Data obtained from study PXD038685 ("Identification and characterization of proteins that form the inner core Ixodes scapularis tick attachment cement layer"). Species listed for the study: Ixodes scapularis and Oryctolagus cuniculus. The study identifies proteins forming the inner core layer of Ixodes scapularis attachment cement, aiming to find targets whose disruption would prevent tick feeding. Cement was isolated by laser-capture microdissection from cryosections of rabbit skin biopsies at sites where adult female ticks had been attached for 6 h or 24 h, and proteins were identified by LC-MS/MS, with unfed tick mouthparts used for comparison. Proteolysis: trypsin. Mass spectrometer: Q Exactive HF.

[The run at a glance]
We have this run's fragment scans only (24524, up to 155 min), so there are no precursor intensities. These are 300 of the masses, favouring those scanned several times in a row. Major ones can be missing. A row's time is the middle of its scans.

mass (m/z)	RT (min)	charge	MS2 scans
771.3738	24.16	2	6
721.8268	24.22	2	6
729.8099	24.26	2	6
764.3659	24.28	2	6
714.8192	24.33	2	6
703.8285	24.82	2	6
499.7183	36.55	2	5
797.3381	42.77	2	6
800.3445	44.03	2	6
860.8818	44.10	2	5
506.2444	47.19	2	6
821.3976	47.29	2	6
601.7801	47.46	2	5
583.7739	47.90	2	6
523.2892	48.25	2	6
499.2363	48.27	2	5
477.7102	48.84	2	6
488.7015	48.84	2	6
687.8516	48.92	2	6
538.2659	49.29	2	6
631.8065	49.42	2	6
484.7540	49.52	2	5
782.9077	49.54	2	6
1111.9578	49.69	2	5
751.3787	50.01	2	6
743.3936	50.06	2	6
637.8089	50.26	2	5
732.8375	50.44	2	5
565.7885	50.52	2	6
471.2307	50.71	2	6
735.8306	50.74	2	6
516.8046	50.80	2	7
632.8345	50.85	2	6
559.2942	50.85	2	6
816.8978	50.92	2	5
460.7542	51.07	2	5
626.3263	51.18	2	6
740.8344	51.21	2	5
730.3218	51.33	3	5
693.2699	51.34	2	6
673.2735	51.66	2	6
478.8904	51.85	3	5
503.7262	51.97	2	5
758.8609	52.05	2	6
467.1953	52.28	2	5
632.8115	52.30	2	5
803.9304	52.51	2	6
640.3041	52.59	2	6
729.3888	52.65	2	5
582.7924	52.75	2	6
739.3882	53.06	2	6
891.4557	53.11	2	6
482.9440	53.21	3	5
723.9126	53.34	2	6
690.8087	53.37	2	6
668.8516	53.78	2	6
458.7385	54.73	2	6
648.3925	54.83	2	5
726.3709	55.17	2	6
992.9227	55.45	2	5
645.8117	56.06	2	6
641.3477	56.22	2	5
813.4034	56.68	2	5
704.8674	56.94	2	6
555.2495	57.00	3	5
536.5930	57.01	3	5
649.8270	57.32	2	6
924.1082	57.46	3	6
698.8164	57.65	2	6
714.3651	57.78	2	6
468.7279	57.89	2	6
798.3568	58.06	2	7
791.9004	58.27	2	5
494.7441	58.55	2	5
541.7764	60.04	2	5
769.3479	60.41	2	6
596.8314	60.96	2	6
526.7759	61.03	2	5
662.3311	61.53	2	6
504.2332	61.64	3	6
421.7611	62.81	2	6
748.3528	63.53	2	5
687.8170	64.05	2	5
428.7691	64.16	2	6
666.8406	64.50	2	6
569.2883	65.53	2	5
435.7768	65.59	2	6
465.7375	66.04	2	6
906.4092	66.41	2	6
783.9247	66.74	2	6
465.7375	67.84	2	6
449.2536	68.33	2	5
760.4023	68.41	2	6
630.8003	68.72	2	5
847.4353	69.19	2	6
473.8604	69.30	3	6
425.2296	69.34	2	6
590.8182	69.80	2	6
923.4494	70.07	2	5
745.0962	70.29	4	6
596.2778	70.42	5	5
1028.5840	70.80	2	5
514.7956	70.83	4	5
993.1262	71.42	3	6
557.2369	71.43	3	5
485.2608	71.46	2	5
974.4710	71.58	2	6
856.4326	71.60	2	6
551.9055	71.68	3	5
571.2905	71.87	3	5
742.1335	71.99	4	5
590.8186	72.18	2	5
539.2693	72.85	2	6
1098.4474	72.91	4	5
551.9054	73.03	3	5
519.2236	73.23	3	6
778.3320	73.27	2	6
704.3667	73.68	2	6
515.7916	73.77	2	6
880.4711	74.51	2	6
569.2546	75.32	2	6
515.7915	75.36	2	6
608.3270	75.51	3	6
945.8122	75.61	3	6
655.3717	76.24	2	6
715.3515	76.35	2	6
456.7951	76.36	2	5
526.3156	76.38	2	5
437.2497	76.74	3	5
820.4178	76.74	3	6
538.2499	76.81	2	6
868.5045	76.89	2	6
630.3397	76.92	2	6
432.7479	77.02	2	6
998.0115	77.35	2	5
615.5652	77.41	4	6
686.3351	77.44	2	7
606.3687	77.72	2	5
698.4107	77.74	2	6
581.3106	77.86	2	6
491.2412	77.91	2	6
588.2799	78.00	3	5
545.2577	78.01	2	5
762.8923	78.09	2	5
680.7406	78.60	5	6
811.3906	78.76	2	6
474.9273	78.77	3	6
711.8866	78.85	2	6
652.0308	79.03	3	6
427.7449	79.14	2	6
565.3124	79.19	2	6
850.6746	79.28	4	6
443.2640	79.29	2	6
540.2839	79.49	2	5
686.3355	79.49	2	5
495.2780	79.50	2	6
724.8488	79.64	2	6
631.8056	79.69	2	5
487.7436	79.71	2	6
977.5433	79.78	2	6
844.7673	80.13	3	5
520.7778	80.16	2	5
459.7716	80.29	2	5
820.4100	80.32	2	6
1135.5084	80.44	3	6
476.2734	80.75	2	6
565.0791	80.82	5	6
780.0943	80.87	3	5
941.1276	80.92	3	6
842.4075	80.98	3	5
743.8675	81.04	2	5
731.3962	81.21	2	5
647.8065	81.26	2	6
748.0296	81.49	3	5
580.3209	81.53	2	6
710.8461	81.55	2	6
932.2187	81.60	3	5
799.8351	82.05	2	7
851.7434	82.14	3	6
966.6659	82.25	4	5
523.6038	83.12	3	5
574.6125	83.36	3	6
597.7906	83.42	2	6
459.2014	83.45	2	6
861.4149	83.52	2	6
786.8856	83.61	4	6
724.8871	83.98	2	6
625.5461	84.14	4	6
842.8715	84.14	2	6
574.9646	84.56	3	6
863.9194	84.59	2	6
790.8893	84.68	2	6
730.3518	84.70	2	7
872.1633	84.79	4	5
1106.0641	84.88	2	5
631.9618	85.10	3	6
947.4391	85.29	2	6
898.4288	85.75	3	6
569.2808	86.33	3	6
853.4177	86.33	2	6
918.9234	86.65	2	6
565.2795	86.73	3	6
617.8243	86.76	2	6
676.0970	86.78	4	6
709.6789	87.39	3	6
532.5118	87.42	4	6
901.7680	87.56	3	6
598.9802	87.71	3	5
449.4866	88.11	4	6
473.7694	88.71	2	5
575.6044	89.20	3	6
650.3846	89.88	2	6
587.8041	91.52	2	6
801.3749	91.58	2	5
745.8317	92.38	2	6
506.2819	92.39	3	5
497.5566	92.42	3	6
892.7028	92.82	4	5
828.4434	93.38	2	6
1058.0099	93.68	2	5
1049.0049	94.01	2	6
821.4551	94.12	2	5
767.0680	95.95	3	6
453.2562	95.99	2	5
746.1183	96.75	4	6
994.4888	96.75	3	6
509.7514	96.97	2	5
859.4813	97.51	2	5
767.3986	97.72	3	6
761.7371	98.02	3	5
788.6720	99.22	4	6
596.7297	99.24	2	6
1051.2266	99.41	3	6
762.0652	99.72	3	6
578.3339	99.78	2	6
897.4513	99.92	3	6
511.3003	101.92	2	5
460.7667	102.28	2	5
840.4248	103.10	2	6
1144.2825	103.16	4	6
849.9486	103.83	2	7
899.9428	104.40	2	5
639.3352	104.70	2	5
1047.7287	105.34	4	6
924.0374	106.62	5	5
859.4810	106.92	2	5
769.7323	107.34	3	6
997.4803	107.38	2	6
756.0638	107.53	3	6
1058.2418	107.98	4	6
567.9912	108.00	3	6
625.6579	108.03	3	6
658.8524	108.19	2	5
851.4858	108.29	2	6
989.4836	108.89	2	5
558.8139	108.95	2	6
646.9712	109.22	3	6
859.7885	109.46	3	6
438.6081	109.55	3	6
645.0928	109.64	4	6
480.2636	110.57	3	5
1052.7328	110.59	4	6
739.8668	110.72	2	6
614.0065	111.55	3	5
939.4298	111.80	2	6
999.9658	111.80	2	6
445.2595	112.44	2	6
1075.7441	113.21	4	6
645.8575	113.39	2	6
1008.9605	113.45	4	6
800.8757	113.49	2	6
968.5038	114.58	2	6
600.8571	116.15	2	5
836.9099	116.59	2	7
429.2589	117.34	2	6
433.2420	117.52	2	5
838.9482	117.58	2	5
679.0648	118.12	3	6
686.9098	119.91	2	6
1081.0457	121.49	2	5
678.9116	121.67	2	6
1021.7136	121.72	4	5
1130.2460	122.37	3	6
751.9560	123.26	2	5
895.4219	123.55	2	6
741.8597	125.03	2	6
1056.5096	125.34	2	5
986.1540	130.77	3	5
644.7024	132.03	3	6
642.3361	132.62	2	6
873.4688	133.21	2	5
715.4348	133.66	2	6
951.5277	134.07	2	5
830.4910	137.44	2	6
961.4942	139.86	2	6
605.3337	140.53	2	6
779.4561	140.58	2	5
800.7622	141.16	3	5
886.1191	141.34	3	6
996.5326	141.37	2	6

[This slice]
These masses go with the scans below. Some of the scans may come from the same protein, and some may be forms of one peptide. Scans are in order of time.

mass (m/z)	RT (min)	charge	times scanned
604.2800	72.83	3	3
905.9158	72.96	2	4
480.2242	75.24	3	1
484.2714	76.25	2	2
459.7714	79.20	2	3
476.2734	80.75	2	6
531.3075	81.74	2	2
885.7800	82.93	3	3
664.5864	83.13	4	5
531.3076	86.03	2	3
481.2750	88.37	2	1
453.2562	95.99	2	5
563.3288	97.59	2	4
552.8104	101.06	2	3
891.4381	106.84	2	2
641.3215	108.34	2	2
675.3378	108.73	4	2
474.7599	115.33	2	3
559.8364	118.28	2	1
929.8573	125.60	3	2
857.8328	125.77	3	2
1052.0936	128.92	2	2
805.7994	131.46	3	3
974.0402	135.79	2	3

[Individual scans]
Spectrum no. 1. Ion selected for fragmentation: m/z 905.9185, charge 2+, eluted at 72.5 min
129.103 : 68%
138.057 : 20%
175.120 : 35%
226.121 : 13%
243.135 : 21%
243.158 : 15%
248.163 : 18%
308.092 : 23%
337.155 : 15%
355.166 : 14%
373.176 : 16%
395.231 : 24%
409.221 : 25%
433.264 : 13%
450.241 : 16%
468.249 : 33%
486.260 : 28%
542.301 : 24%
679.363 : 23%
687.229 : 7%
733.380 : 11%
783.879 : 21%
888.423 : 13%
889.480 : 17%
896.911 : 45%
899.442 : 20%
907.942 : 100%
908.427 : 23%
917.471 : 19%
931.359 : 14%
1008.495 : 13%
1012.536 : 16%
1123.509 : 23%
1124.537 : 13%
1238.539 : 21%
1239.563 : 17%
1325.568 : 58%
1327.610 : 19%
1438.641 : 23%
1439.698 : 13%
Annotation: y(2) +TK (248.163); y(3) +F (395.231); y(4) +F (542.301); y(5) +H (679.363); y(8) +EAE (1008.495); y(9) +D (1123.509); y(10) +D (1238.539); y(11) +S (1325.568); y(12) +L (1438.641); y(13)²⁺ +K (783.879); b(3) +EDK (373.176); b(4) +L (486.260); y(1)-H2O (129.103); b(3)-H2O (355.166); b(4)-H2O (468.249); precursor-H2O²⁺ (896.911)
Possible identities:
#1 EDKLSDDEAEHFFTK | 0.99

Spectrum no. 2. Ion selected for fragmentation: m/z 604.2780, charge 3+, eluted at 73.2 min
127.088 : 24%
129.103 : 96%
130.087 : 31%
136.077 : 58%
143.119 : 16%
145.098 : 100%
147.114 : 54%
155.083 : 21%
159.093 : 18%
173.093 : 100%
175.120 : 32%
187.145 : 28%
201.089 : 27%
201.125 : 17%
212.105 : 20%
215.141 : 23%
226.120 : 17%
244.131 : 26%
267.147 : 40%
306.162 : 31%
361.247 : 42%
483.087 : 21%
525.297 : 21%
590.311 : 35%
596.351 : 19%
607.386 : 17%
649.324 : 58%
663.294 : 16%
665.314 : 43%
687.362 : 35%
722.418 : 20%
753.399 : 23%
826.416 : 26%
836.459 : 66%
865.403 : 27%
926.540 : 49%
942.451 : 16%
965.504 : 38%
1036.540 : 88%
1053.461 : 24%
Annotation: y(1) +K (147.114); y(11)²⁺ (663.294); y(1)-H2O (129.103); y(1)-NH3 (130.087)
Possible identities:
#1 EDKLSDDEAEHFFTK | 0.60

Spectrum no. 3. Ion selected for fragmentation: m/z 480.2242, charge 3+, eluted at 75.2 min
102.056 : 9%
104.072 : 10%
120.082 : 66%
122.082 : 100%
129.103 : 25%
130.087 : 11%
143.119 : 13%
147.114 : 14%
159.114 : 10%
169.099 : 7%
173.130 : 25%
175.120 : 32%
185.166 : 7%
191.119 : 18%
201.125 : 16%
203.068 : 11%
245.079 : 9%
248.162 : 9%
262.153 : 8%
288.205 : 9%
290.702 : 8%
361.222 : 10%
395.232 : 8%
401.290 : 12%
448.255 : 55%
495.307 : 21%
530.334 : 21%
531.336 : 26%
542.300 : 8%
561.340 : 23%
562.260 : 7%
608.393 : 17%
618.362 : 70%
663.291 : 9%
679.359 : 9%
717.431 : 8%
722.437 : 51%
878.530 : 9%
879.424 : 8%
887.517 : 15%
Compared with scan 1, this peptide measures about 372.17 Da lighter. Recurring here: that scan's y(2), y(3), y(4) and y(5).
Annotation: y(1) +K (147.114); y(2) +T (248.162); y(3) +F (395.232); y(4) +F (542.300); y(5) +H (679.359); y(9)²⁺ (562.260); y(11)²⁺ +SD (663.291); b(2) +LS (201.125); y(1)-H2O (129.103); y(1)-NH3 (130.087); a(2) (173.130); immonium E (102.056); immonium F (120.082)
Possible identities:
#1 LSDDEAEHFFTK | 0.99

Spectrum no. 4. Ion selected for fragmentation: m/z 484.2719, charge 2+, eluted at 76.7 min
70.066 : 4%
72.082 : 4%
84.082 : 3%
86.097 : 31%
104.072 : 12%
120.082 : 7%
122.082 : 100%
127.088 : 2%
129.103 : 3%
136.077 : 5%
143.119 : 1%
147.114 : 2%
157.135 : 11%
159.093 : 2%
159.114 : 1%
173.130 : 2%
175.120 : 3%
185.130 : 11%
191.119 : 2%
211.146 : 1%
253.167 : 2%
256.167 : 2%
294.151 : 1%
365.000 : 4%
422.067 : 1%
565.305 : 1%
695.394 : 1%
Annotation: y(1) +K (147.114); y(2) +M[Oxidation] (294.151); y(5) +TAV (565.305); b(2) +IA (185.130); b(3) +A (256.167); y(1)-H2O (129.103); a(2) (157.135); immonium V (72.082); immonium K-NH3 (84.082); immonium L/I (86.097); immonium F (120.082)
Possible identities:
#1 IAAFTAVM[Oxidation]K | 0.99

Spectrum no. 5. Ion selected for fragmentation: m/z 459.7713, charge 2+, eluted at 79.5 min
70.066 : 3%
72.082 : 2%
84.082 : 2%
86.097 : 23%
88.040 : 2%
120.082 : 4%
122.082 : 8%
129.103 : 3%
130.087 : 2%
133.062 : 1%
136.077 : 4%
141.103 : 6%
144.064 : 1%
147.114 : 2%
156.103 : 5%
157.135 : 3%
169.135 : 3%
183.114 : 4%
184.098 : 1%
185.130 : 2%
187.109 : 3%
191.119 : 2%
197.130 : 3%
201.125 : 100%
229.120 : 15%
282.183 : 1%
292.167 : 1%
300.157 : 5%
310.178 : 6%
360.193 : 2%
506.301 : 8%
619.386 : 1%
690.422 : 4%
Annotation: y(1) +K (147.114); y(2) +Y (310.178); y(4) +PV (506.301); y(5) +L (619.386); y(6) +A (690.422); b(2) +DI (229.120); b(3) +A (300.157); y(1)-H2O (129.103); y(1)-NH3 (130.087); y(2)-H2O (292.167); a(1) (88.040); a(2) (201.125); int IA-CO (157.135); int PV-CO (169.135); int IA (185.130); int PV (197.130); int ALP (282.183); int PVY (360.193); immonium P (70.066); immonium V (72.082); immonium K-NH3 (84.082); immonium L/I (86.097); immonium Y (136.077)
Possible identities:
#1 DIALPVYK | 0.99

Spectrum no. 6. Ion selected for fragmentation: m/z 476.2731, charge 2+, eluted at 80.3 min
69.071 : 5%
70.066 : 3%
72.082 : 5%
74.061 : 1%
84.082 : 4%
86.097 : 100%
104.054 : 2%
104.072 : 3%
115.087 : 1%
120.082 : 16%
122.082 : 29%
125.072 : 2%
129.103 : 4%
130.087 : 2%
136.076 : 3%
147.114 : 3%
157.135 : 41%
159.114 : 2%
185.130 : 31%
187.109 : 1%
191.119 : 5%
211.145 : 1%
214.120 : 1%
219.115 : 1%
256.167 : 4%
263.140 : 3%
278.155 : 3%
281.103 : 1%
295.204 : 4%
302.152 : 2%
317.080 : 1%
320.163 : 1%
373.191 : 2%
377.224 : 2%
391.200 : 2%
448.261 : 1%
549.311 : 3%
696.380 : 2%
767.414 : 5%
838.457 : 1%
Against scan 4, the neutral mass is about 16.00 Da lighter. The peaks in common include scan 4's b(2), b(3) and y(1). Shifted by that mass: scan 4's y(2) to 278.155, y(5) to 549.311.
Annotation: y(1) +K (147.114); y(2) +M (278.155); y(3) +V (377.224); y(4) +A (448.261); y(5) +T (549.311); y(6) +F (696.380); y(7) +A (767.414); y(8) +A (838.457); b(2) +IA (185.130); b(3) +A (256.167); y(1)-H2O (129.103); y(1)-NH3 (130.087); a(2) (157.135); int AF-CO (191.119); int AF (219.115); int AFT-H2O (302.152); int AFT (320.163); int AAFT (391.200); immonium V (72.082); immonium T (74.061); immonium K-NH3 (84.082); immonium L/I (86.097); immonium M (104.054); immonium F (120.082)
Possible identities:
#1 IAAFTAVMK | 0.99

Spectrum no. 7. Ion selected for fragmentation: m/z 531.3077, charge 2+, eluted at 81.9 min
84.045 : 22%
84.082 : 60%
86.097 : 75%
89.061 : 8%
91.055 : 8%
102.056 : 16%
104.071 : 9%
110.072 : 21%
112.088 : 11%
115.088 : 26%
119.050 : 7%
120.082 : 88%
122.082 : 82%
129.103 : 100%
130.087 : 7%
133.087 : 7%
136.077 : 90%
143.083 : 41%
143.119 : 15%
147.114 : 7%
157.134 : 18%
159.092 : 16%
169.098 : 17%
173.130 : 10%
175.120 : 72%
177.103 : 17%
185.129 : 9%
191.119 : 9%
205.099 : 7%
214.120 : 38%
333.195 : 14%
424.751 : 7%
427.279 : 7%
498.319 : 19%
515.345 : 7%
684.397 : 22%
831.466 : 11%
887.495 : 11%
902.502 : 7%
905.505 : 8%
Annotation: y(1) +R (175.120); y(4) +ALR (515.345); y(6)²⁺ +FW (424.751); b(2) +AA (143.083); b(3) +A (214.120); b(8) (887.495); y(3)-NH3 (427.279); y(4)-NH3 (498.319); y(5)-NH3 (684.397); y(6)-NH3 (831.466); y(7)-NH3 (902.502); a(2) (115.088); int AL-CO (157.134); int AL (185.129); immonium L/I (86.097); immonium R-NH3 (112.088); immonium F (120.082); immonium W (159.092)
Possible identities:
#1 AAAFWALRR | 0.99

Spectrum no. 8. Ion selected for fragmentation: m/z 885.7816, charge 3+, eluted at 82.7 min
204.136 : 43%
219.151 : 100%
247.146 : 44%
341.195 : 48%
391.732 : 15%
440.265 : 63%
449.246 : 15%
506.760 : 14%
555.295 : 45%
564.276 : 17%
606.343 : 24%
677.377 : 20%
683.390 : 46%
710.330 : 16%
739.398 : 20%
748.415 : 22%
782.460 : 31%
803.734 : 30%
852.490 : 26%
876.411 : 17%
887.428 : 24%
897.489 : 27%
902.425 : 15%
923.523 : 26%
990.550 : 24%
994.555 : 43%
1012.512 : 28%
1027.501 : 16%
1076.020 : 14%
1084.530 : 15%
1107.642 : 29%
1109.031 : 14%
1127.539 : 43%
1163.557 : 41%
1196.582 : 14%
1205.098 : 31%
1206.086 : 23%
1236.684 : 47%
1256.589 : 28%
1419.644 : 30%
Annotation: y(2) +GK (204.136); y(3) +H (341.195); y(4) +V (440.265); y(5) +D (555.295); y(6) +K (683.390); y(7) +V (782.460); y(7)²⁺ (391.732); y(8) +D (897.489); y(8)²⁺ (449.246); y(9) +D (1012.512); y(9)²⁺ (506.760); y(10) +D (1127.539); y(10)²⁺ (564.276); y(11) +E (1256.589); y(12) +Y (1419.644); y(12)²⁺ (710.330); y(16)²⁺ (902.425); y(18)²⁺ +HL (1027.501); y(19)²⁺ +N (1084.530); y(22)²⁺ +AGL (1205.098); y(22)³⁺ (803.734); b(2) +FV (247.146); b(7) (739.398); b(8) +L (852.490); b(9) +A (923.523); b(10) +A (994.555); b(11) +L (1107.642); b(12) +E (1236.684); y(19)-NH3²⁺ (1076.020); y(22)-NH3²⁺ (1196.582); a(2) (219.151)
Possible identities:
#1 FVAGLNHLAALEYEDDDVKDVHGK | 0.99

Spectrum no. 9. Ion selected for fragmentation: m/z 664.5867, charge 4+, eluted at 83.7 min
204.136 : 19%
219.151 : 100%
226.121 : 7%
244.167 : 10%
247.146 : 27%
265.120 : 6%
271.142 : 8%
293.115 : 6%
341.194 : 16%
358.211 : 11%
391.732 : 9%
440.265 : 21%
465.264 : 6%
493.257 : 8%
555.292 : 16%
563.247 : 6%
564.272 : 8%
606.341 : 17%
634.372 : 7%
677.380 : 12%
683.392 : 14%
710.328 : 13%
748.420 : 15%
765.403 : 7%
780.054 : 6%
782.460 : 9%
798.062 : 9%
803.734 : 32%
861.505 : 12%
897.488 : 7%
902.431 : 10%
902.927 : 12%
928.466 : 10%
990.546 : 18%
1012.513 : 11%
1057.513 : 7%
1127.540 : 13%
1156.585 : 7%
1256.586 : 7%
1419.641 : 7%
Same neutral mass as scan 8, in a different charge state. Shared peaks include that scan's y(9), y(10), y(10)²⁺, y(11), y(12), y(12)²⁺, y(16)²⁺ and y(22)³⁺.
Annotation: y(2) +GK (204.136); y(3) +H (341.194); y(4) +V (440.265); y(5) +D (555.292); y(6) +K (683.392); y(7) +V (782.460); y(7)²⁺ (391.732); y(8) +D (897.488); y(9) +D (1012.513); y(10) +D (1127.540); y(10)²⁺ (564.272); y(11) +E (1256.586); y(12) +Y (1419.641); y(12)²⁺ (710.328); y(16)²⁺ (902.431); y(21)³⁺ (780.054); y(22)³⁺ +A (803.734); b(2) +FV (247.146); a(2) (219.151); int EY-CO (265.120); int EY (293.115); y(16)²⁺ 13C (902.927)
Possible identities:
#1 FVAGLNHLAALEYEDDDVKDVHGK | 0.99

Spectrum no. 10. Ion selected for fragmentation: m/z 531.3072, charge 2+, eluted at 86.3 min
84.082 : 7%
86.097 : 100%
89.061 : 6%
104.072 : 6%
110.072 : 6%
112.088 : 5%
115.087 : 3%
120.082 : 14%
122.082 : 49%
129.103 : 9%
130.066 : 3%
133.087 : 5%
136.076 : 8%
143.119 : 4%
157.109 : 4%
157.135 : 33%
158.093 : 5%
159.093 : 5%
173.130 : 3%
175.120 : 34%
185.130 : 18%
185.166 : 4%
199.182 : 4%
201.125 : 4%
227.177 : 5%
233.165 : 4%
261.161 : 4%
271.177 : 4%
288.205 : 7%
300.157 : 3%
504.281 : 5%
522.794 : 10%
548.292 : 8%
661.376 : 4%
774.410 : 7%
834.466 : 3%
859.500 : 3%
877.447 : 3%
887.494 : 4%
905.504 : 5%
Annotation: y(1) +R (175.120); y(2) +L (288.205); y(7) (834.466); y(8) +A (905.504); b(7) (774.410); b(8) +L (887.494); y(1)-H2O (157.109); y(1)-NH3 (158.093); y(2)-NH3 (271.177); a(8) (859.500); precursor-NH3²⁺ (522.794); int AL-CO (157.135); int AL (185.130); immonium L/I (86.097); immonium R-NH3 (112.088); immonium F (120.082); immonium W (159.093)
Possible identities:
#1 RAAAFWALR | 0.98

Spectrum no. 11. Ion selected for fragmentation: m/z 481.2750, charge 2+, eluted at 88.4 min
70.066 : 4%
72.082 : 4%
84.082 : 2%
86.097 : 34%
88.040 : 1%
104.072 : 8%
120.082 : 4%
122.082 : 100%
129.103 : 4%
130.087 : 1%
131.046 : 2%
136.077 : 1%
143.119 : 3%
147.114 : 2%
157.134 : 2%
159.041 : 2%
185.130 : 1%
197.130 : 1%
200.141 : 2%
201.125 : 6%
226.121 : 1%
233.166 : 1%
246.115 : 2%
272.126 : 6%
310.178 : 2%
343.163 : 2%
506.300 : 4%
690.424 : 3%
Against scan 5, this peptide measures about 43.01 Da heavier. Shared peaks include that scan's y(1), y(2), y(4) and y(6). Shifted by that mass: scan 5's b(2) to 272.126, b(3) to 343.163.
Annotation: y(1) +K (147.114); y(2) +Y (310.178); y(4) +PV (506.300); y(6) +AL (690.424); b(1) +[Carbamyl]-D (159.041); b(2) +I (272.126); b(3) +A (343.163); y(1)-H2O (129.103); y(1)-NH3 (130.087); a(1) (131.046); immonium P (70.066); immonium V (72.082); immonium K-NH3 (84.082); immonium L/I (86.097); immonium D (88.040); immonium Y (136.077)
Possible identities:
#1 [Carbamyl]-DIALPVYK | 0.75

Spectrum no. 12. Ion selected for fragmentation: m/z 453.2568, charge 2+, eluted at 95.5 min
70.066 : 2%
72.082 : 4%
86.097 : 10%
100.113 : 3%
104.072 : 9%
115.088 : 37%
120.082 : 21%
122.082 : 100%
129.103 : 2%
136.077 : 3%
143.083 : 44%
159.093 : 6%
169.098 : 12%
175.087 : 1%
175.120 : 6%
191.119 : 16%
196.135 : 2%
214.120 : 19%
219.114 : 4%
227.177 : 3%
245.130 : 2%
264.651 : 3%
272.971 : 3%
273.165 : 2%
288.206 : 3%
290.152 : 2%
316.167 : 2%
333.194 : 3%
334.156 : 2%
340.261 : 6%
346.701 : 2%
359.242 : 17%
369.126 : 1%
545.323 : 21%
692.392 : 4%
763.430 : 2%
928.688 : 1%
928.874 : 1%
Relative to scan 7, the neutral mass is about 156.10 Da lighter. Shared peaks include that scan's b(2), b(3) and y(1). Shifted by that mass, divided by the ion's charge: scan 7's y(4) to 359.242 (y(3) here), y(6)²⁺ to 346.701 (y(5)²⁺ here).
Annotation: y(1) +R (175.120); y(2) +L (288.206); y(3) +A (359.242); y(4) +W (545.323); y(4)²⁺ (273.165); y(5) +F (692.392); y(5)²⁺ (346.701); y(6) +A (763.430); b(2) +AA (143.083); b(3) +A (214.120); y(4)-NH3²⁺ (264.651); a(2) (115.088); int AF-CO (191.119); int AF (219.114); int AAF (290.152); int FW (334.156); immonium L/I (86.097); immonium F (120.082); immonium W (159.093)
Possible identities:
#1 AAAFWALR | 0.99

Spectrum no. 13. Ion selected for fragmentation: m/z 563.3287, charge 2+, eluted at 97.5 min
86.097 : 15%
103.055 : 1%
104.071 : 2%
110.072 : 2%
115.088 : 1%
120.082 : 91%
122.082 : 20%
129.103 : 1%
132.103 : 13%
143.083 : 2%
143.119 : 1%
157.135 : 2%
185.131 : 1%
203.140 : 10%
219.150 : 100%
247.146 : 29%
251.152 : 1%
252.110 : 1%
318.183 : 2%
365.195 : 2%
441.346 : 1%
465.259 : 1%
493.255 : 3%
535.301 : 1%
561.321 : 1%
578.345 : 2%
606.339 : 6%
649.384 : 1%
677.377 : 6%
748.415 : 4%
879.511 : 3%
Annotation: y(1) +L (132.103); y(2) +A (203.140); y(9) (879.511); b(2) +FV (247.146); b(3) +A (318.183); y(2)-H2O (185.131); a(2) (219.150); int AA-CO (115.088); int AA (143.083); int HL (251.152); int NH (252.110); int LNH (365.195); immonium L/I (86.097); immonium H (110.072); immonium F (120.082)
Possible identities:
#1 FVAGLNHLAAL | 0.45

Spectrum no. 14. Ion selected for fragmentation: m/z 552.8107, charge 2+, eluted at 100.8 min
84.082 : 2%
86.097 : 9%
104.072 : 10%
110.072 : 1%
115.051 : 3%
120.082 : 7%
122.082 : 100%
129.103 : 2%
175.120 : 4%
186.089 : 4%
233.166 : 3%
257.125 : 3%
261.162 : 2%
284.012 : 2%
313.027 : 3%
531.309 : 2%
Annotation: y(1) +R (175.120); b(1) +[Carbamyl]-A (115.051); b(2) +A (186.089); b(3) +A (257.125); immonium L/I (86.097); immonium F (120.082)
Possible identities:
#1 [Carbamyl]-AAAFWALRR | 0.25

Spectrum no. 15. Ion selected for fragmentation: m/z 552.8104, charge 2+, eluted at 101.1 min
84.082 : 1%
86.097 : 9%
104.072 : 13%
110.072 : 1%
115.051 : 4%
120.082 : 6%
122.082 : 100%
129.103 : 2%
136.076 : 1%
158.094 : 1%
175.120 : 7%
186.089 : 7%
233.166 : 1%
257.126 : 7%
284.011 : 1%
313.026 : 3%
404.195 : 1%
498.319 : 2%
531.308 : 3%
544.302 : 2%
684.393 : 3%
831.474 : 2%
Compared with scan 7, this peptide measures about 43.01 Da heavier. The peaks in common include scan 7's y(1). Shifted by that mass: scan 7's b(2) to 186.089, b(3) to 257.126.
Annotation: y(1) +R (175.120); b(1) +[Carbamyl]-A (115.051); b(2) +A (186.089); b(3) +A (257.126); b(4) +F (404.195); y(4)-NH3 (498.319); y(5)-NH3 (684.393); y(6)-NH3 (831.474); a(2) (158.094); precursor-NH3²⁺ (544.302); immonium L/I (86.097); immonium F (120.082)
Possible identities:
#1 [Carbamyl]-AAAFWALRR | 0.90

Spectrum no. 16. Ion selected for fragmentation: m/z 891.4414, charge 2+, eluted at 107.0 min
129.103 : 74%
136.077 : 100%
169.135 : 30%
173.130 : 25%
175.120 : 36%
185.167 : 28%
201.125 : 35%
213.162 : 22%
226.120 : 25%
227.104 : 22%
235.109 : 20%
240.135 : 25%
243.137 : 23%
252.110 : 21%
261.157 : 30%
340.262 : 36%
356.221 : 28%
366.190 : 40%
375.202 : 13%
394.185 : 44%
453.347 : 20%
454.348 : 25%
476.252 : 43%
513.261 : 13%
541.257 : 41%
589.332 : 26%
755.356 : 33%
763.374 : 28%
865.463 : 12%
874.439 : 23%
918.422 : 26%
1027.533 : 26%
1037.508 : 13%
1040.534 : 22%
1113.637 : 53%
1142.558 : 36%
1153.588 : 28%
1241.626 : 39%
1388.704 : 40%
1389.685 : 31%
Annotation: y(2) +NK (261.157); y(3) +N (375.202); y(4) +T (476.252); y(5) +L (589.332); y(8) +YFQ (1027.533); y(9) +D (1142.558); y(10) +V (1241.626); y(11) +F (1388.704); y(12)²⁺ +H (763.374); b(3) +[Carbamyl]-VNH (394.185); b(4) +F (541.257); b(6) +VD (755.356); b(7) +Y (918.422); y(1)-H2O (129.103); b(11)-H2O (1389.685); a(3) (366.190); a(4) (513.261); int NH (252.110); immonium Y (136.077)
Possible identities:
#1 [Carbamyl]-VNHFVDYFQLTNNK | 0.80

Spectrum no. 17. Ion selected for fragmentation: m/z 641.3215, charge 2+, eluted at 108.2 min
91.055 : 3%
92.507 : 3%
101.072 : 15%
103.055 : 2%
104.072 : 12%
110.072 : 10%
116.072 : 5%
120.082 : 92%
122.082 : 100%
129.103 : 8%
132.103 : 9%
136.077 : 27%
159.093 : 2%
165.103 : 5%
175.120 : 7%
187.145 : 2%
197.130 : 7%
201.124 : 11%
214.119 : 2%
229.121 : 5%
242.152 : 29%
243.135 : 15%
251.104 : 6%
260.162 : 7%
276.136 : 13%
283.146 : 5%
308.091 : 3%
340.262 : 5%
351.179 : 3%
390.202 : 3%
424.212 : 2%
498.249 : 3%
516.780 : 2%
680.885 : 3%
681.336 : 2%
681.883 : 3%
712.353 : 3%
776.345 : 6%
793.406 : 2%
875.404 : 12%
Annotation: y(1) +L (132.103); y(2) +Q (260.162); b(2) +VN (214.119); b(3) +H (351.179); b(4) +F (498.249); b(6) +VD (712.353); b(7) +Y (875.404); y(2)-H2O (242.152); y(2)-NH3 (243.135); y(3)-NH3 (390.202); int FQ (276.136); immonium Q (101.072); immonium H (110.072); immonium F (120.082); immonium Y (136.077)
Possible identities:
#1 VNHFVDYFQL | 0.99

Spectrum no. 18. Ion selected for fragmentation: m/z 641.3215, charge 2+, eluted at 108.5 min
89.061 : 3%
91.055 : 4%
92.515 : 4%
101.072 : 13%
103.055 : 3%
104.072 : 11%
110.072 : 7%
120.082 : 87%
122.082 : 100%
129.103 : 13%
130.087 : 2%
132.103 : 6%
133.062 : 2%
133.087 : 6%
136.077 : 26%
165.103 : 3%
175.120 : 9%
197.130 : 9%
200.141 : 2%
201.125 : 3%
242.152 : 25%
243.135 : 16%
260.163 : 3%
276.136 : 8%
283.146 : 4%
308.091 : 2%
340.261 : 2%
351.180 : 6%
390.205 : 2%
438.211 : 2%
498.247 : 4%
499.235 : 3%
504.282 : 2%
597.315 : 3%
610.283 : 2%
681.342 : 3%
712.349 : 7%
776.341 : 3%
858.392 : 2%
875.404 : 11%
Same precursor as scan 17 and at about the same time. The peaks in common include scan 17's b(3), b(4), b(6), b(7), y(1) and y(2).
Annotation: y(1) +L (132.103); y(2) +Q (260.163); b(3) +VNH (351.180); b(4) +F (498.247); b(5) +V (597.315); b(6) +D (712.349); b(7) +Y (875.404); b(7)²⁺ (438.211); y(2)-H2O (242.152); y(2)-NH3 (243.135); y(3)-NH3 (390.205); b(7)-NH3 (858.392); int FQ (276.136); int HFVD (499.235); immonium Q (101.072); immonium H (110.072); immonium F (120.082); immonium Y (136.077)
Possible identities:
#1 VNHFVDYFQL | 0.99

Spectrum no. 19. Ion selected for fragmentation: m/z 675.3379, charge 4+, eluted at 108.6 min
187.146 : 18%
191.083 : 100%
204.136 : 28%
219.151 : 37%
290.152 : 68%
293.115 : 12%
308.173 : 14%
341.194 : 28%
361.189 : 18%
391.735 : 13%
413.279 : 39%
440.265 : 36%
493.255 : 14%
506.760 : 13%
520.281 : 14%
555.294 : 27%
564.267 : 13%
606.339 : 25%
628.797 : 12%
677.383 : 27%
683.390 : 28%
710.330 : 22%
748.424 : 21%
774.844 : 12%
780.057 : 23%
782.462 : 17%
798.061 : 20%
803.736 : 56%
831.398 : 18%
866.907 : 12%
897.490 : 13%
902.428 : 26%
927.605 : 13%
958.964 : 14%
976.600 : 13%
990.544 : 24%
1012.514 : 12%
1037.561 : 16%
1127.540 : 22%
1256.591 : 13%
Compared with scan 8, this peptide measures about 43.00 Da heavier. Recurring here: that scan's y(9), y(9)²⁺, y(10), y(10)²⁺, y(11), y(12)²⁺, y(16)²⁺ and y(22)³⁺. Moved by the same mass: scan 8's b(2) to 290.152, b(10) to 1037.561.
Annotation: y(2) +GK (204.136); y(3) +H (341.194); y(4) +V (440.265); y(5) +D (555.294); y(6) +K (683.390); y(7) +V (782.462); y(7)²⁺ (391.735); y(8) +D (897.490); y(9) +D (1012.514); y(9)²⁺ (506.760); y(10) +D (1127.540); y(10)²⁺ (564.267); y(11) +E (1256.591); y(11)²⁺ (628.797); y(12)²⁺ +Y (710.330); y(13)²⁺ +E (774.844); y(14)²⁺ +L (831.398); y(15)²⁺ +A (866.907); y(16)²⁺ +A (902.428); y(17)²⁺ +L (958.964); y(21)³⁺ (780.057); y(22)³⁺ +A (803.736); b(1) +[Carbamyl]-F (191.083); b(2) +V (290.152); b(3) +A (361.189); b(10) (1037.561); int EY (293.115)
Possible identities:
#1 [Carbamyl]-FVAGLNHLAALEYEDDDVKDVHGK | 0.90

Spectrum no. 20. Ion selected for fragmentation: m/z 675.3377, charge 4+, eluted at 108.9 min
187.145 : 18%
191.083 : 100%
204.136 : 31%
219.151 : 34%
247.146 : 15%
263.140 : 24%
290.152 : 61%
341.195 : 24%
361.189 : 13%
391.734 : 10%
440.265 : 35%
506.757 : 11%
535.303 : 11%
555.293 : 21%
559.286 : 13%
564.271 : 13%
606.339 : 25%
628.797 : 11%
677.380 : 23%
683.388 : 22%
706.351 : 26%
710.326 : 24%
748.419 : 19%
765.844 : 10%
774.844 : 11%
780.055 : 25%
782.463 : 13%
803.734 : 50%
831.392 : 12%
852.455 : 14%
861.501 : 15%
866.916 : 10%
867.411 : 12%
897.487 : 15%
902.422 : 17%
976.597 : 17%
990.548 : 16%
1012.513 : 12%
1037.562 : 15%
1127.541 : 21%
The same precursor as scan 19 and at about the same time. Recurring here: scan 19's y(11)²⁺, y(12)²⁺, y(13)²⁺, y(14)²⁺, y(15)²⁺, y(16)²⁺, y(21)³⁺ and y(22)³⁺.
Annotation: y(2) +GK (204.136); y(3) +H (341.195); y(4) +V (440.265); y(5) +D (555.293); y(6) +K (683.388); y(7) +V (782.463); y(7)²⁺ (391.734); y(8) +D (897.487); y(9) +D (1012.513); y(9)²⁺ (506.757); y(10) +D (1127.541); y(10)²⁺ (564.271); y(11)²⁺ +E (628.797); y(12)²⁺ +Y (710.326); y(13)²⁺ +E (774.844); y(14)²⁺ +L (831.392); y(15)²⁺ +A (866.916); y(16)²⁺ +A (902.422); y(21)³⁺ (780.055); y(22)³⁺ +A (803.734); b(1) +[Carbamyl]-F (191.083); b(2) +V (290.152); b(3) +A (361.189); b(10) (1037.562); y(13)-H2O²⁺ (765.844); y(15)²⁺ 13C (867.411)
Possible identities:
#1 [Carbamyl]-FVAGLNHLAALEYEDDDVKDVHGK | 0.90

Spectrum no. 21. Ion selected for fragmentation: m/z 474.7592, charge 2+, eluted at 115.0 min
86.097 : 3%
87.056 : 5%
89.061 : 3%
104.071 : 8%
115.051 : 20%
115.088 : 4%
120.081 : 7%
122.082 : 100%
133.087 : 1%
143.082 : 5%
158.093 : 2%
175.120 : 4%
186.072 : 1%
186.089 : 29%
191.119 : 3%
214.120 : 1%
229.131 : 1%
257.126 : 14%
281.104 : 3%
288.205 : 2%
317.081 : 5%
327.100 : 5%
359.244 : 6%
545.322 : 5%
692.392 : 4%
Compared with scan 12, this peptide measures about 43.00 Da heavier. Recurring here: that scan's y(1), y(2), y(3), y(4) and y(5). Shifted by that mass: scan 12's b(2) to 186.089, b(3) to 257.126.
Annotation: y(1) +R (175.120); y(2) +L (288.205); y(3) +A (359.244); y(4) +W (545.322); y(5) +F (692.392); b(1) +[Carbamyl]-A (115.051); b(2) +A (186.089); b(3) +A (257.126); a(1) (87.056); a(2) (158.093); a(3) (229.131); int AA-CO (115.088); int AA (143.082); immonium L/I (86.097); immonium F (120.081)
Possible identities:
#1 [Carbamyl]-AAAFWALR | 0.85

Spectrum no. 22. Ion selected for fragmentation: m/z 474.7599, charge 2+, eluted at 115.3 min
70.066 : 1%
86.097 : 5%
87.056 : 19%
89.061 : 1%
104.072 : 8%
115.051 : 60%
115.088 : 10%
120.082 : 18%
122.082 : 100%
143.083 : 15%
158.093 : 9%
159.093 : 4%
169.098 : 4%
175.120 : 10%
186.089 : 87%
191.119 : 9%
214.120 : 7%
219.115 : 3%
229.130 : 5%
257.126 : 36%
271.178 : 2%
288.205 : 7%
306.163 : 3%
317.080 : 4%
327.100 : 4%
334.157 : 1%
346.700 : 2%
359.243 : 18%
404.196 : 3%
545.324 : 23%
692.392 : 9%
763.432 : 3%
The same precursor as scan 21 and at about the same time. Shared peaks include that scan's b(1), b(2), b(3), y(1), y(2), y(3), y(4) and y(5).
Annotation: y(1) +R (175.120); y(2) +L (288.205); y(3) +A (359.243); y(4) +W (545.324); y(5) +F (692.392); y(5)²⁺ (346.700); y(6) +A (763.432); b(1) +[Carbamyl]-A (115.051); b(2) +A (186.089); b(3) +A (257.126); b(4) +F (404.196); y(2)-NH3 (271.178); a(1) (87.056); a(2) (158.093); a(3) (229.130); int AA-CO (115.088); int AA (143.083); int AF-CO (191.119); int AF (219.115); int FW-CO (306.163); int FW (334.157); immonium L/I (86.097); immonium F (120.082); immonium W (159.093)
Possible identities:
#1 [Carbamyl]-AAAFWALR | 0.90

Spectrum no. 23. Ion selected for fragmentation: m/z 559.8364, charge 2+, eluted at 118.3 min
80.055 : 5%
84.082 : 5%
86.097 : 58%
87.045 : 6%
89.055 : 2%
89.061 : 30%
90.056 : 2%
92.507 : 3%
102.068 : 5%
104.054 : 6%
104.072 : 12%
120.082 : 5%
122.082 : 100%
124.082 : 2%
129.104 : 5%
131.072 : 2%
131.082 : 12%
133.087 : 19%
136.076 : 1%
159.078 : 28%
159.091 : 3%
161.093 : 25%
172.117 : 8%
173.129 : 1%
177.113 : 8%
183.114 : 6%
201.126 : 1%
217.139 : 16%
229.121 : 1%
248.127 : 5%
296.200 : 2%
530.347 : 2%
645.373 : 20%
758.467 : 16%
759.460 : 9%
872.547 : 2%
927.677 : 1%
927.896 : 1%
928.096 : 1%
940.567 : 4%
Annotation: y(1) +A (90.056); y(2) +A (161.093); y(3) +S (248.127); b(4) (530.347); b(5) +D (645.373); b(6) +L (758.467); b(8)-H2O (940.567); immonium L/I (86.097); immonium F (120.082)
Possible identities:
#1 RLFLDLLSAA | 0.99

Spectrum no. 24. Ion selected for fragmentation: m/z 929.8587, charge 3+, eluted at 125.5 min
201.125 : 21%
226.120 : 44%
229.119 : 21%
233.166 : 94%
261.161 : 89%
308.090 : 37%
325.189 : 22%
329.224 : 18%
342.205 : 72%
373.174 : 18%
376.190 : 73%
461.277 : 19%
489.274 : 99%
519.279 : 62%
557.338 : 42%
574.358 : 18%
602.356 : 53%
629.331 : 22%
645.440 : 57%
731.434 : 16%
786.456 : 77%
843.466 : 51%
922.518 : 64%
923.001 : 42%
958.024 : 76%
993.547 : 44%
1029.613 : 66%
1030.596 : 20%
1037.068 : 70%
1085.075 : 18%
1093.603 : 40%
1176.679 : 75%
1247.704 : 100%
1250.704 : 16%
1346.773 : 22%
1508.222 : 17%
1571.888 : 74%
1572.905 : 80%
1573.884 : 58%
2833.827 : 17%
Annotation: y(4) (519.279); y(6) +LV (731.434); y(9) +GLQ (1029.613); y(10) +F (1176.679); y(11) +A (1247.704); y(12) +V (1346.773); y(14) +PQ (1571.888); y(14)²⁺ (786.456); y(15)²⁺ +N (843.466); y(17)²⁺ +GT (922.518); y(18)²⁺ +A (958.024); y(19)²⁺ +A (993.547); y(20)²⁺ +S (1037.068); y(21)²⁺ +L (1093.603); b(2) +LF (261.161); b(4) +LD (489.274); b(5) +L (602.356); y(3)-H2O (373.174); y(21)-NH3²⁺ (1085.075); a(2) (233.166); a(4) (461.277); int LS (201.125); int PQ (226.120); int LD (229.119); int PQV (325.189); int LDL (342.205); int FLD (376.190)
Possible identities:
#1 LFLDLLSAAGTNPQVAFGLQLVKEDK | 0.98

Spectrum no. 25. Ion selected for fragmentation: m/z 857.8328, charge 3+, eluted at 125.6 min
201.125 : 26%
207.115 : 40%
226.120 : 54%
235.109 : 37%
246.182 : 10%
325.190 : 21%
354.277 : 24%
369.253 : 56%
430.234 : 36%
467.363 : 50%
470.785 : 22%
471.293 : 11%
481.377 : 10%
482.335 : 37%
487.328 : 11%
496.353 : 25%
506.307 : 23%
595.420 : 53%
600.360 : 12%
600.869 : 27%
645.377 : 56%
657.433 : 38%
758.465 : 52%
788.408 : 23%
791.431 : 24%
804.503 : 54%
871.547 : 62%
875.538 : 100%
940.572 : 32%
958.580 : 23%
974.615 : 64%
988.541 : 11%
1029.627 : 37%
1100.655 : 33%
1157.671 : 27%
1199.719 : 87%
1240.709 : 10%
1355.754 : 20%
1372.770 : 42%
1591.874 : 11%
Annotation: y(2) +VK (246.182); y(4) +QL (487.328); y(6) +GL (657.433); y(7) +F (804.503); y(8) +A (875.538); y(9) +V (974.615); y(11) +PQ (1199.719); y(11)²⁺ (600.360); b(5) (645.377); b(6) +L (758.465); b(7) +L (871.547); b(8) +S (958.580); b(9) +A (1029.627); b(10) +A (1100.655); b(11) +G (1157.671); b(13) +TN (1372.770); b(8)-H2O (940.572); b(8)-H2O²⁺ (470.785); b(9)-H2O²⁺ (506.307); b(12)-H2O (1240.709); b(13)-NH3 (1355.754); int LS (201.125); int PQ (226.120); int PQV (325.190)
Possible identities:
#1 RLFLDLLSAAGTNPQVAFGLQLVK | 0.99

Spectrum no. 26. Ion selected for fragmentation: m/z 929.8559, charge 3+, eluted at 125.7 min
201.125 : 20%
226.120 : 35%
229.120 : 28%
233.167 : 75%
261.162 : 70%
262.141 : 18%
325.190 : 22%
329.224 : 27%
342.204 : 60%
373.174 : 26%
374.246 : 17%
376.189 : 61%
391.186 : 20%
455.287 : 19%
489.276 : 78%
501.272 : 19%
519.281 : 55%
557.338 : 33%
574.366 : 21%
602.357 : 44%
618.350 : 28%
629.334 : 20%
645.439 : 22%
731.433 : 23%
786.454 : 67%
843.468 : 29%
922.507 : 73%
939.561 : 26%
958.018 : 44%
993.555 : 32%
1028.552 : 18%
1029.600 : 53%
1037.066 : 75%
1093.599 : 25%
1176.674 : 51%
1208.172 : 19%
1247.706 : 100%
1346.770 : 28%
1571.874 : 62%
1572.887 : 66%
Same precursor as scan 24 and at about the same time. The peaks in common include scan 24's y(14), y(14)²⁺, y(15)²⁺, y(17)²⁺, y(18)²⁺, y(19)²⁺, y(20)²⁺ and y(21)²⁺.
Annotation: y(2) +DK (262.141); y(3) +E (391.186); y(4) +K (519.281); y(5) +V (618.350); y(6) +L (731.433); y(9) +GLQ (1029.600); y(10) +F (1176.674); y(11) +A (1247.706); y(12) +V (1346.770); y(14) +PQ (1571.874); y(14)²⁺ (786.454); y(15)²⁺ +N (843.468); y(17)²⁺ +GT (922.507); y(18)²⁺ +A (958.018); y(19)²⁺ +A (993.555); y(20)²⁺ +S (1037.066); y(21)²⁺ +L (1093.599); b(2) +LF (261.162); b(3) +L (374.246); b(4) +D (489.276); b(5) +L (602.357); y(3)-H2O (373.174); y(4)-H2O (501.272); y(20)-NH3²⁺ (1028.552); a(2) (233.167); a(5) (574.366); int LS (201.125); int PQ (226.120); int LD (229.120); int PQV (325.190); int LDL (342.204); int FLD (376.189); int LDLL (455.287); y(14) 13C (1572.887)
Possible identities:
#1 LFLDLLSAAGTNPQVAFGLQLVKEDK | 0.99

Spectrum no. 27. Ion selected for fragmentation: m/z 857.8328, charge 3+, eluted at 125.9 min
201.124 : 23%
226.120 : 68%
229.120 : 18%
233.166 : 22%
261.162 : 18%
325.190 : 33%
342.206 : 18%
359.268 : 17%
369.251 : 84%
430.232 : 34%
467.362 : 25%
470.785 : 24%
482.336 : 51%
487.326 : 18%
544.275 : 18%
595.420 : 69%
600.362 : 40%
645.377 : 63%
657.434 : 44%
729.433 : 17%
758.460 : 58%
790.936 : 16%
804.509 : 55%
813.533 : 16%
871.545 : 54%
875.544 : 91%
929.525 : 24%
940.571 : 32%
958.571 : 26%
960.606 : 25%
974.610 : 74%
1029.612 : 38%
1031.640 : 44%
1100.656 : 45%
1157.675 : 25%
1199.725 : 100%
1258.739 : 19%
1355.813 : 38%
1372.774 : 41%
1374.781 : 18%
Same precursor as scan 25 and at about the same time. Shared peaks include scan 25's b(13), y(4), y(6), y(7), y(8), y(9), y(11) and y(11)²⁺.
Annotation: y(3) +LVK (359.268); y(4) +Q (487.326); y(6) +GL (657.434); y(7) +F (804.509); y(8) +A (875.544); y(9) +V (974.610); y(11) +PQ (1199.725); y(11)²⁺ (600.362); b(5) (645.377); b(6) +L (758.460); b(7) +L (871.545); b(8) +S (958.571); b(9) +A (1029.612); b(10) +A (1100.656); b(11) +G (1157.675); b(12) +T (1258.739); b(13) +N (1372.774); b(8)-H2O (940.571); b(8)-H2O²⁺ (470.785); b(15)-NH3²⁺ (790.936); int LS (201.124); int PQ (226.120); int LD (229.120); int LF-CO (233.166); int LF (261.162); int PQV (325.190); int LDL (342.206)
Possible identities:
#1 RLFLDLLSAAGTNPQVAFGLQLVK | 0.99

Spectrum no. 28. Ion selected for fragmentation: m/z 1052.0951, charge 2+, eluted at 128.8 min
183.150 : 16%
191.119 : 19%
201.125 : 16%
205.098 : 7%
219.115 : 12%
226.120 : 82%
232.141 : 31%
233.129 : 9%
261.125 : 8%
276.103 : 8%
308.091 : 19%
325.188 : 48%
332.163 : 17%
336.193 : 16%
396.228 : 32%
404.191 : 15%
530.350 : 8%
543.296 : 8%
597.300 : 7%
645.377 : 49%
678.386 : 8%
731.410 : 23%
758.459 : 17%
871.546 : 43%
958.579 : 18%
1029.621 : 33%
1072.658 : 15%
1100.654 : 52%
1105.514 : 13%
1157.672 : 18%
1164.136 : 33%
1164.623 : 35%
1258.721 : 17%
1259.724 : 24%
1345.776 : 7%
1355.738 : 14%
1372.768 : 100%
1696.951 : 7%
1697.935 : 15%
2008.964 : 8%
Compared with scan 25, this peptide measures about 468.30 Da lighter. The peaks in common include that scan's b(5), b(6), b(7), b(8), b(9), b(10), b(11) and b(13). Shifted by that mass: scan 25's y(7) to 336.193 (y(3) here), y(11) to 731.410 (y(7) here).
Annotation: y(3) +FGL (336.193); y(7) (731.410); b(4) (530.350); b(5) +D (645.377); b(6) +L (758.459); b(7) +L (871.546); b(8) +S (958.579); b(9) +A (1029.621); b(10) +A (1100.654); b(11) +G (1157.672); b(12) +T (1258.721); b(13) +N (1372.768); b(16) +PQV (1696.951); b(13)-NH3 (1355.738); a(10) (1072.658); int AF-CO (191.119); int LS (201.125); int FG (205.098); int AF (219.115); int PQ (226.120); int PQV (325.188); int PQVA (396.228); int PQVAF (543.296); b(12) 13C (1259.724)
Possible identities:
#1 RLFLDLLSAAGTNPQVAFGL | 0.99

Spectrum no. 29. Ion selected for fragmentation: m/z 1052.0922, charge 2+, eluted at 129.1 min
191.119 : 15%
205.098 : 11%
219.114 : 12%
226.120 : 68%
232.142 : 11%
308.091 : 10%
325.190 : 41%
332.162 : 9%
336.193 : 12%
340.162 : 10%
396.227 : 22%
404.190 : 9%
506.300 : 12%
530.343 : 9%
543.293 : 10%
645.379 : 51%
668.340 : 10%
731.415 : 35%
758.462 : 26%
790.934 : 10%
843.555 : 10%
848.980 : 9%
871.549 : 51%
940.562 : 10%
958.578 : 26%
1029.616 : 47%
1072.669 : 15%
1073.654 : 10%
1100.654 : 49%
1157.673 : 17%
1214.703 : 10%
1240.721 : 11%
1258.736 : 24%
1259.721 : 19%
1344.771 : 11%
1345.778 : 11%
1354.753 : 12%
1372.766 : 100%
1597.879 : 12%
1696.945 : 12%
Same precursor as scan 28 and at about the same time. The peaks in common include scan 28's b(9), b(10), b(11), b(12), b(13), b(16), y(3) and y(7).
Annotation: y(3) +FGL (336.193); y(5) +VA (506.300); y(7) +PQ (731.415); b(4) (530.343); b(5) +D (645.379); b(6) +L (758.462); b(7) +L (871.549); b(8) +S (958.578); b(9) +A (1029.616); b(10) +A (1100.654); b(11) +G (1157.673); b(12) +T (1258.736); b(13) +N (1372.766); b(15) +PQ (1597.879); b(16) +V (1696.945); b(16)²⁺ (848.980); b(8)-H2O (940.562); b(12)-H2O (1240.721); b(13)-H2O (1354.753); b(15)-NH3²⁺ (790.934); a(7) (843.555); a(13) (1344.771); int AF-CO (191.119); int FG (205.098); int AF (219.114); int PQ (226.120); int PQV (325.190); int NPQ (340.162); int PQVA (396.227); int PQVAF (543.293); a(13) 13C (1345.778)
Possible identities:
#1 RLFLDLLSAAGTNPQVAFGL | 0.99

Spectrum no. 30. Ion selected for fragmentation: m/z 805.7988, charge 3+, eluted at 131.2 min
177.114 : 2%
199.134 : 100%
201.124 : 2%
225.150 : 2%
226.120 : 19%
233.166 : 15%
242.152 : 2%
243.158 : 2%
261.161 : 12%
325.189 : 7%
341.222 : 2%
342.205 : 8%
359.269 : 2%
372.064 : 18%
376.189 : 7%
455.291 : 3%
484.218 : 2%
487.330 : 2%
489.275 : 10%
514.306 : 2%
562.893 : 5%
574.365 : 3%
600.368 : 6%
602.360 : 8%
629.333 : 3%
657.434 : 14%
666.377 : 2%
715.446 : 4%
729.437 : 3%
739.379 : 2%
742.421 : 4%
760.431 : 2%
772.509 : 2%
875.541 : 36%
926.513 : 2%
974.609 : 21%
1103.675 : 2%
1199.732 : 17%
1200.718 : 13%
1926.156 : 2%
Compared with scan 25, the neutral mass is about 156.10 Da lighter. The peaks in common include scan 25's y(4), y(6), y(8), y(9), y(11) and y(11)²⁺. Shifted by that mass: scan 25's b(5) to 489.275 (b(4) here), b(6) to 602.360 (b(5) here), b(7) to 715.446 (b(6) here).
Annotation: y(3) +LVK (359.269); y(4) +Q (487.330); y(6) +GL (657.434); y(8) +AF (875.541); y(9) +V (974.609); y(11) +PQ (1199.732); y(11)²⁺ (600.368); b(2) +LF (261.161); b(4) +LD (489.275); b(5) +L (602.360); b(6) +L (715.446); a(2) (233.166); a(5) (574.365); int PQV (325.189); int QLV (341.222); int LDL (342.205); int FLD (376.189); int LDLL (455.291)
Possible identities:
#1 LFLDLLSAAGTNPQVAFGLQLVK | 0.90

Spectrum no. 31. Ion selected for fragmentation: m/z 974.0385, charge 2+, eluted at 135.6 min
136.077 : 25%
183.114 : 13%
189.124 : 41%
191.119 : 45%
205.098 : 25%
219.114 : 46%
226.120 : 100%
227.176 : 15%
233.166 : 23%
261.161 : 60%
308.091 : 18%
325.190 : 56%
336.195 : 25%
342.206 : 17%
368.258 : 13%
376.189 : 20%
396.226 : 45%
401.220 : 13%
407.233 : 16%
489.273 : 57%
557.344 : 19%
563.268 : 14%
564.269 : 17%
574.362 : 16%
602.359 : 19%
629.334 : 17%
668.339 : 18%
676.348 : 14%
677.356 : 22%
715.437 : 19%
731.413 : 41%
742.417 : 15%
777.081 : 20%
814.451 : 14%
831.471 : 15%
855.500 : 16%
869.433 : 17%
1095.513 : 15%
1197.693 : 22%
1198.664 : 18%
Against scan 29, this peptide measures about 156.11 Da lighter. Recurring here: that scan's y(3) and y(7). Shifted by that mass: that scan's b(5) to 489.273 (b(4) here), b(6) to 602.359 (b(5) here), b(7) to 715.437 (b(6) here).
Annotation: y(2) +GL (189.124); y(3) +F (336.195); y(4) +A (407.233); y(7) +PQV (731.413); b(2) +LF (261.161); b(4) +LD (489.273); b(5) +L (602.359); b(6) +L (715.437); b(8)-H2O (855.500); b(12)-H2O (1198.664); a(2) (233.166); a(5) (574.362); int PQV (325.190); int LDL (342.206); int FLD (376.189); int PQVA (396.226)
Possible identities:
#1 LFLDLLSAAGTNPQVAFGL | 0.90

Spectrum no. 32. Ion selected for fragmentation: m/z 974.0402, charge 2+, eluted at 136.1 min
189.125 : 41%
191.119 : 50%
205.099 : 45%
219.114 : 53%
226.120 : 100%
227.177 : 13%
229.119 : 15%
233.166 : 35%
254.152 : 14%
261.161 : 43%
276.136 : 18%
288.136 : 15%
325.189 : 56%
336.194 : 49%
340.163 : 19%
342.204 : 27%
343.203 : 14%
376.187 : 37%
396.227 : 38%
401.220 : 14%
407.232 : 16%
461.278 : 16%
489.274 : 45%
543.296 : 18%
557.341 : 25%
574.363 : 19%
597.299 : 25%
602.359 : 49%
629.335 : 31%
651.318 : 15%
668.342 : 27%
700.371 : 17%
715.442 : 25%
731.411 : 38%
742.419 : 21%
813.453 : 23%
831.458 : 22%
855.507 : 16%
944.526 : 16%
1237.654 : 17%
Same precursor as scan 31. The peaks in common include that scan's b(2), b(4), b(5), b(6), y(2), y(3), y(4) and y(7).
Annotation: y(2) +GL (189.125); y(3) +F (336.194); y(4) +A (407.232); y(7) +PQV (731.411); b(2) +LF (261.161); b(4) +LD (489.274); b(5) +L (602.359); b(6) +L (715.442); b(8)-H2O (855.507); a(2) (233.166); a(4) (461.278); a(5) (574.363); int AFG (276.136); int PQV (325.189); int NPQ (340.163); int LDL (342.204); int LSAA (343.203); int FLD (376.187); int PQVA (396.227); int PQVAF (543.296)
Possible identities:
#1 LFLDLLSAAGTNPQVAFGL | 0.90

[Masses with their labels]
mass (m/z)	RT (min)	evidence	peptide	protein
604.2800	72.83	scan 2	EDKLSDDEAEHFFTK (uncertain)	Hemelipoglycoprotein, putative (B7Q406), if the peptide is right
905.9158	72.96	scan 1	EDKLSDDEAEHFFTK	Hemelipoglycoprotein, putative (B7Q406)
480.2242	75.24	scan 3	LSDDEAEHFFTK	Hemelipoglycoprotein, putative (B7Q406)
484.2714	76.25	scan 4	IAAFTAVM[Oxidation]K	Hemelipoglycoprotein, putative (B7Q406)
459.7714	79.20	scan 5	DIALPVYK	Hemelipoglycoprotein, putative (B7Q406)
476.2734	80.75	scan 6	IAAFTAVMK	Hemelipoglycoprotein, putative (B7Q406)
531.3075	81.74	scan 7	AAAFWALRR	Hemelipoglycoprotein, putative (B7Q406)
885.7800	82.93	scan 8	FVAGLNHLAALEYEDDDVKDVHGK	Hemelipoglycoprotein, putative (B7Q406)
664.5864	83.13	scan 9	FVAGLNHLAALEYEDDDVKDVHGK	Hemelipoglycoprotein, putative (B7Q406)
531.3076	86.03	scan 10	RAAAFWALR	Hemelipoglycoprotein, putative (B7Q406)
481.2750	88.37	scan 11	[Carbamyl]-DIALPVYK (uncertain)	Hemelipoglycoprotein, putative (B7Q406), if the peptide is right
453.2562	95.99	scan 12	AAAFWALR	Hemelipoglycoprotein, putative (B7Q406)
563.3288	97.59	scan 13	FVAGLNHLAAL (only a guess)	Hemelipoglycoprotein, putative (B7Q406), if the peptide is right
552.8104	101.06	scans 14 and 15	[Carbamyl]-AAAFWALRR	Hemelipoglycoprotein, putative (B7Q406)
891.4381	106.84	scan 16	[Carbamyl]-VNHFVDYFQLTNNK (uncertain)	Hemelipoglycoprotein, putative (B7Q406), if the peptide is right
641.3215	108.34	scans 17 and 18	VNHFVDYFQL	Hemelipoglycoprotein, putative (B7Q406)
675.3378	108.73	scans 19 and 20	[Carbamyl]-FVAGLNHLAALEYEDDDVKDVHGK	Hemelipoglycoprotein, putative (B7Q406)
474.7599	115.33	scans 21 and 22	[Carbamyl]-AAAFWALR	Hemelipoglycoprotein, putative (B7Q406)
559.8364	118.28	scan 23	RLFLDLLSAA	Hemelipoglycoprotein, putative (B7Q406)
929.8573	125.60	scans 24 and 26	LFLDLLSAAGTNPQVAFGLQLVKEDK	Hemelipoglycoprotein, putative (B7Q406)
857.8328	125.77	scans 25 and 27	RLFLDLLSAAGTNPQVAFGLQLVK	Hemelipoglycoprotein, putative (B7Q406)
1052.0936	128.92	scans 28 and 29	RLFLDLLSAAGTNPQVAFGL	Hemelipoglycoprotein, putative (B7Q406)
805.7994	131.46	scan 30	LFLDLLSAAGTNPQVAFGLQLVK	Hemelipoglycoprotein, putative (B7Q406)
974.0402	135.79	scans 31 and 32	LFLDLLSAAGTNPQVAFGL	Hemelipoglycoprotein, putative (B7Q406)

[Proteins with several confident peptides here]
- Scans 1, 3, 4, 5, 6, 7, 8, 9, 10, 12, 15, 17, 18, 19, 20, 21, 22, 23, 24, 25, 26, 27, 28, 29, 30, 31 and 32: 15 peptides of Hemelipoglycoprotein, putative (IscW_ISCW021709, B7Q406). These scans cover residues 303-312, 319-342, 385-423, 542-551, 562-569 and 579-587 of its 1556 residues. Scans 2, 11, 13, 14 and 16 may belong here too.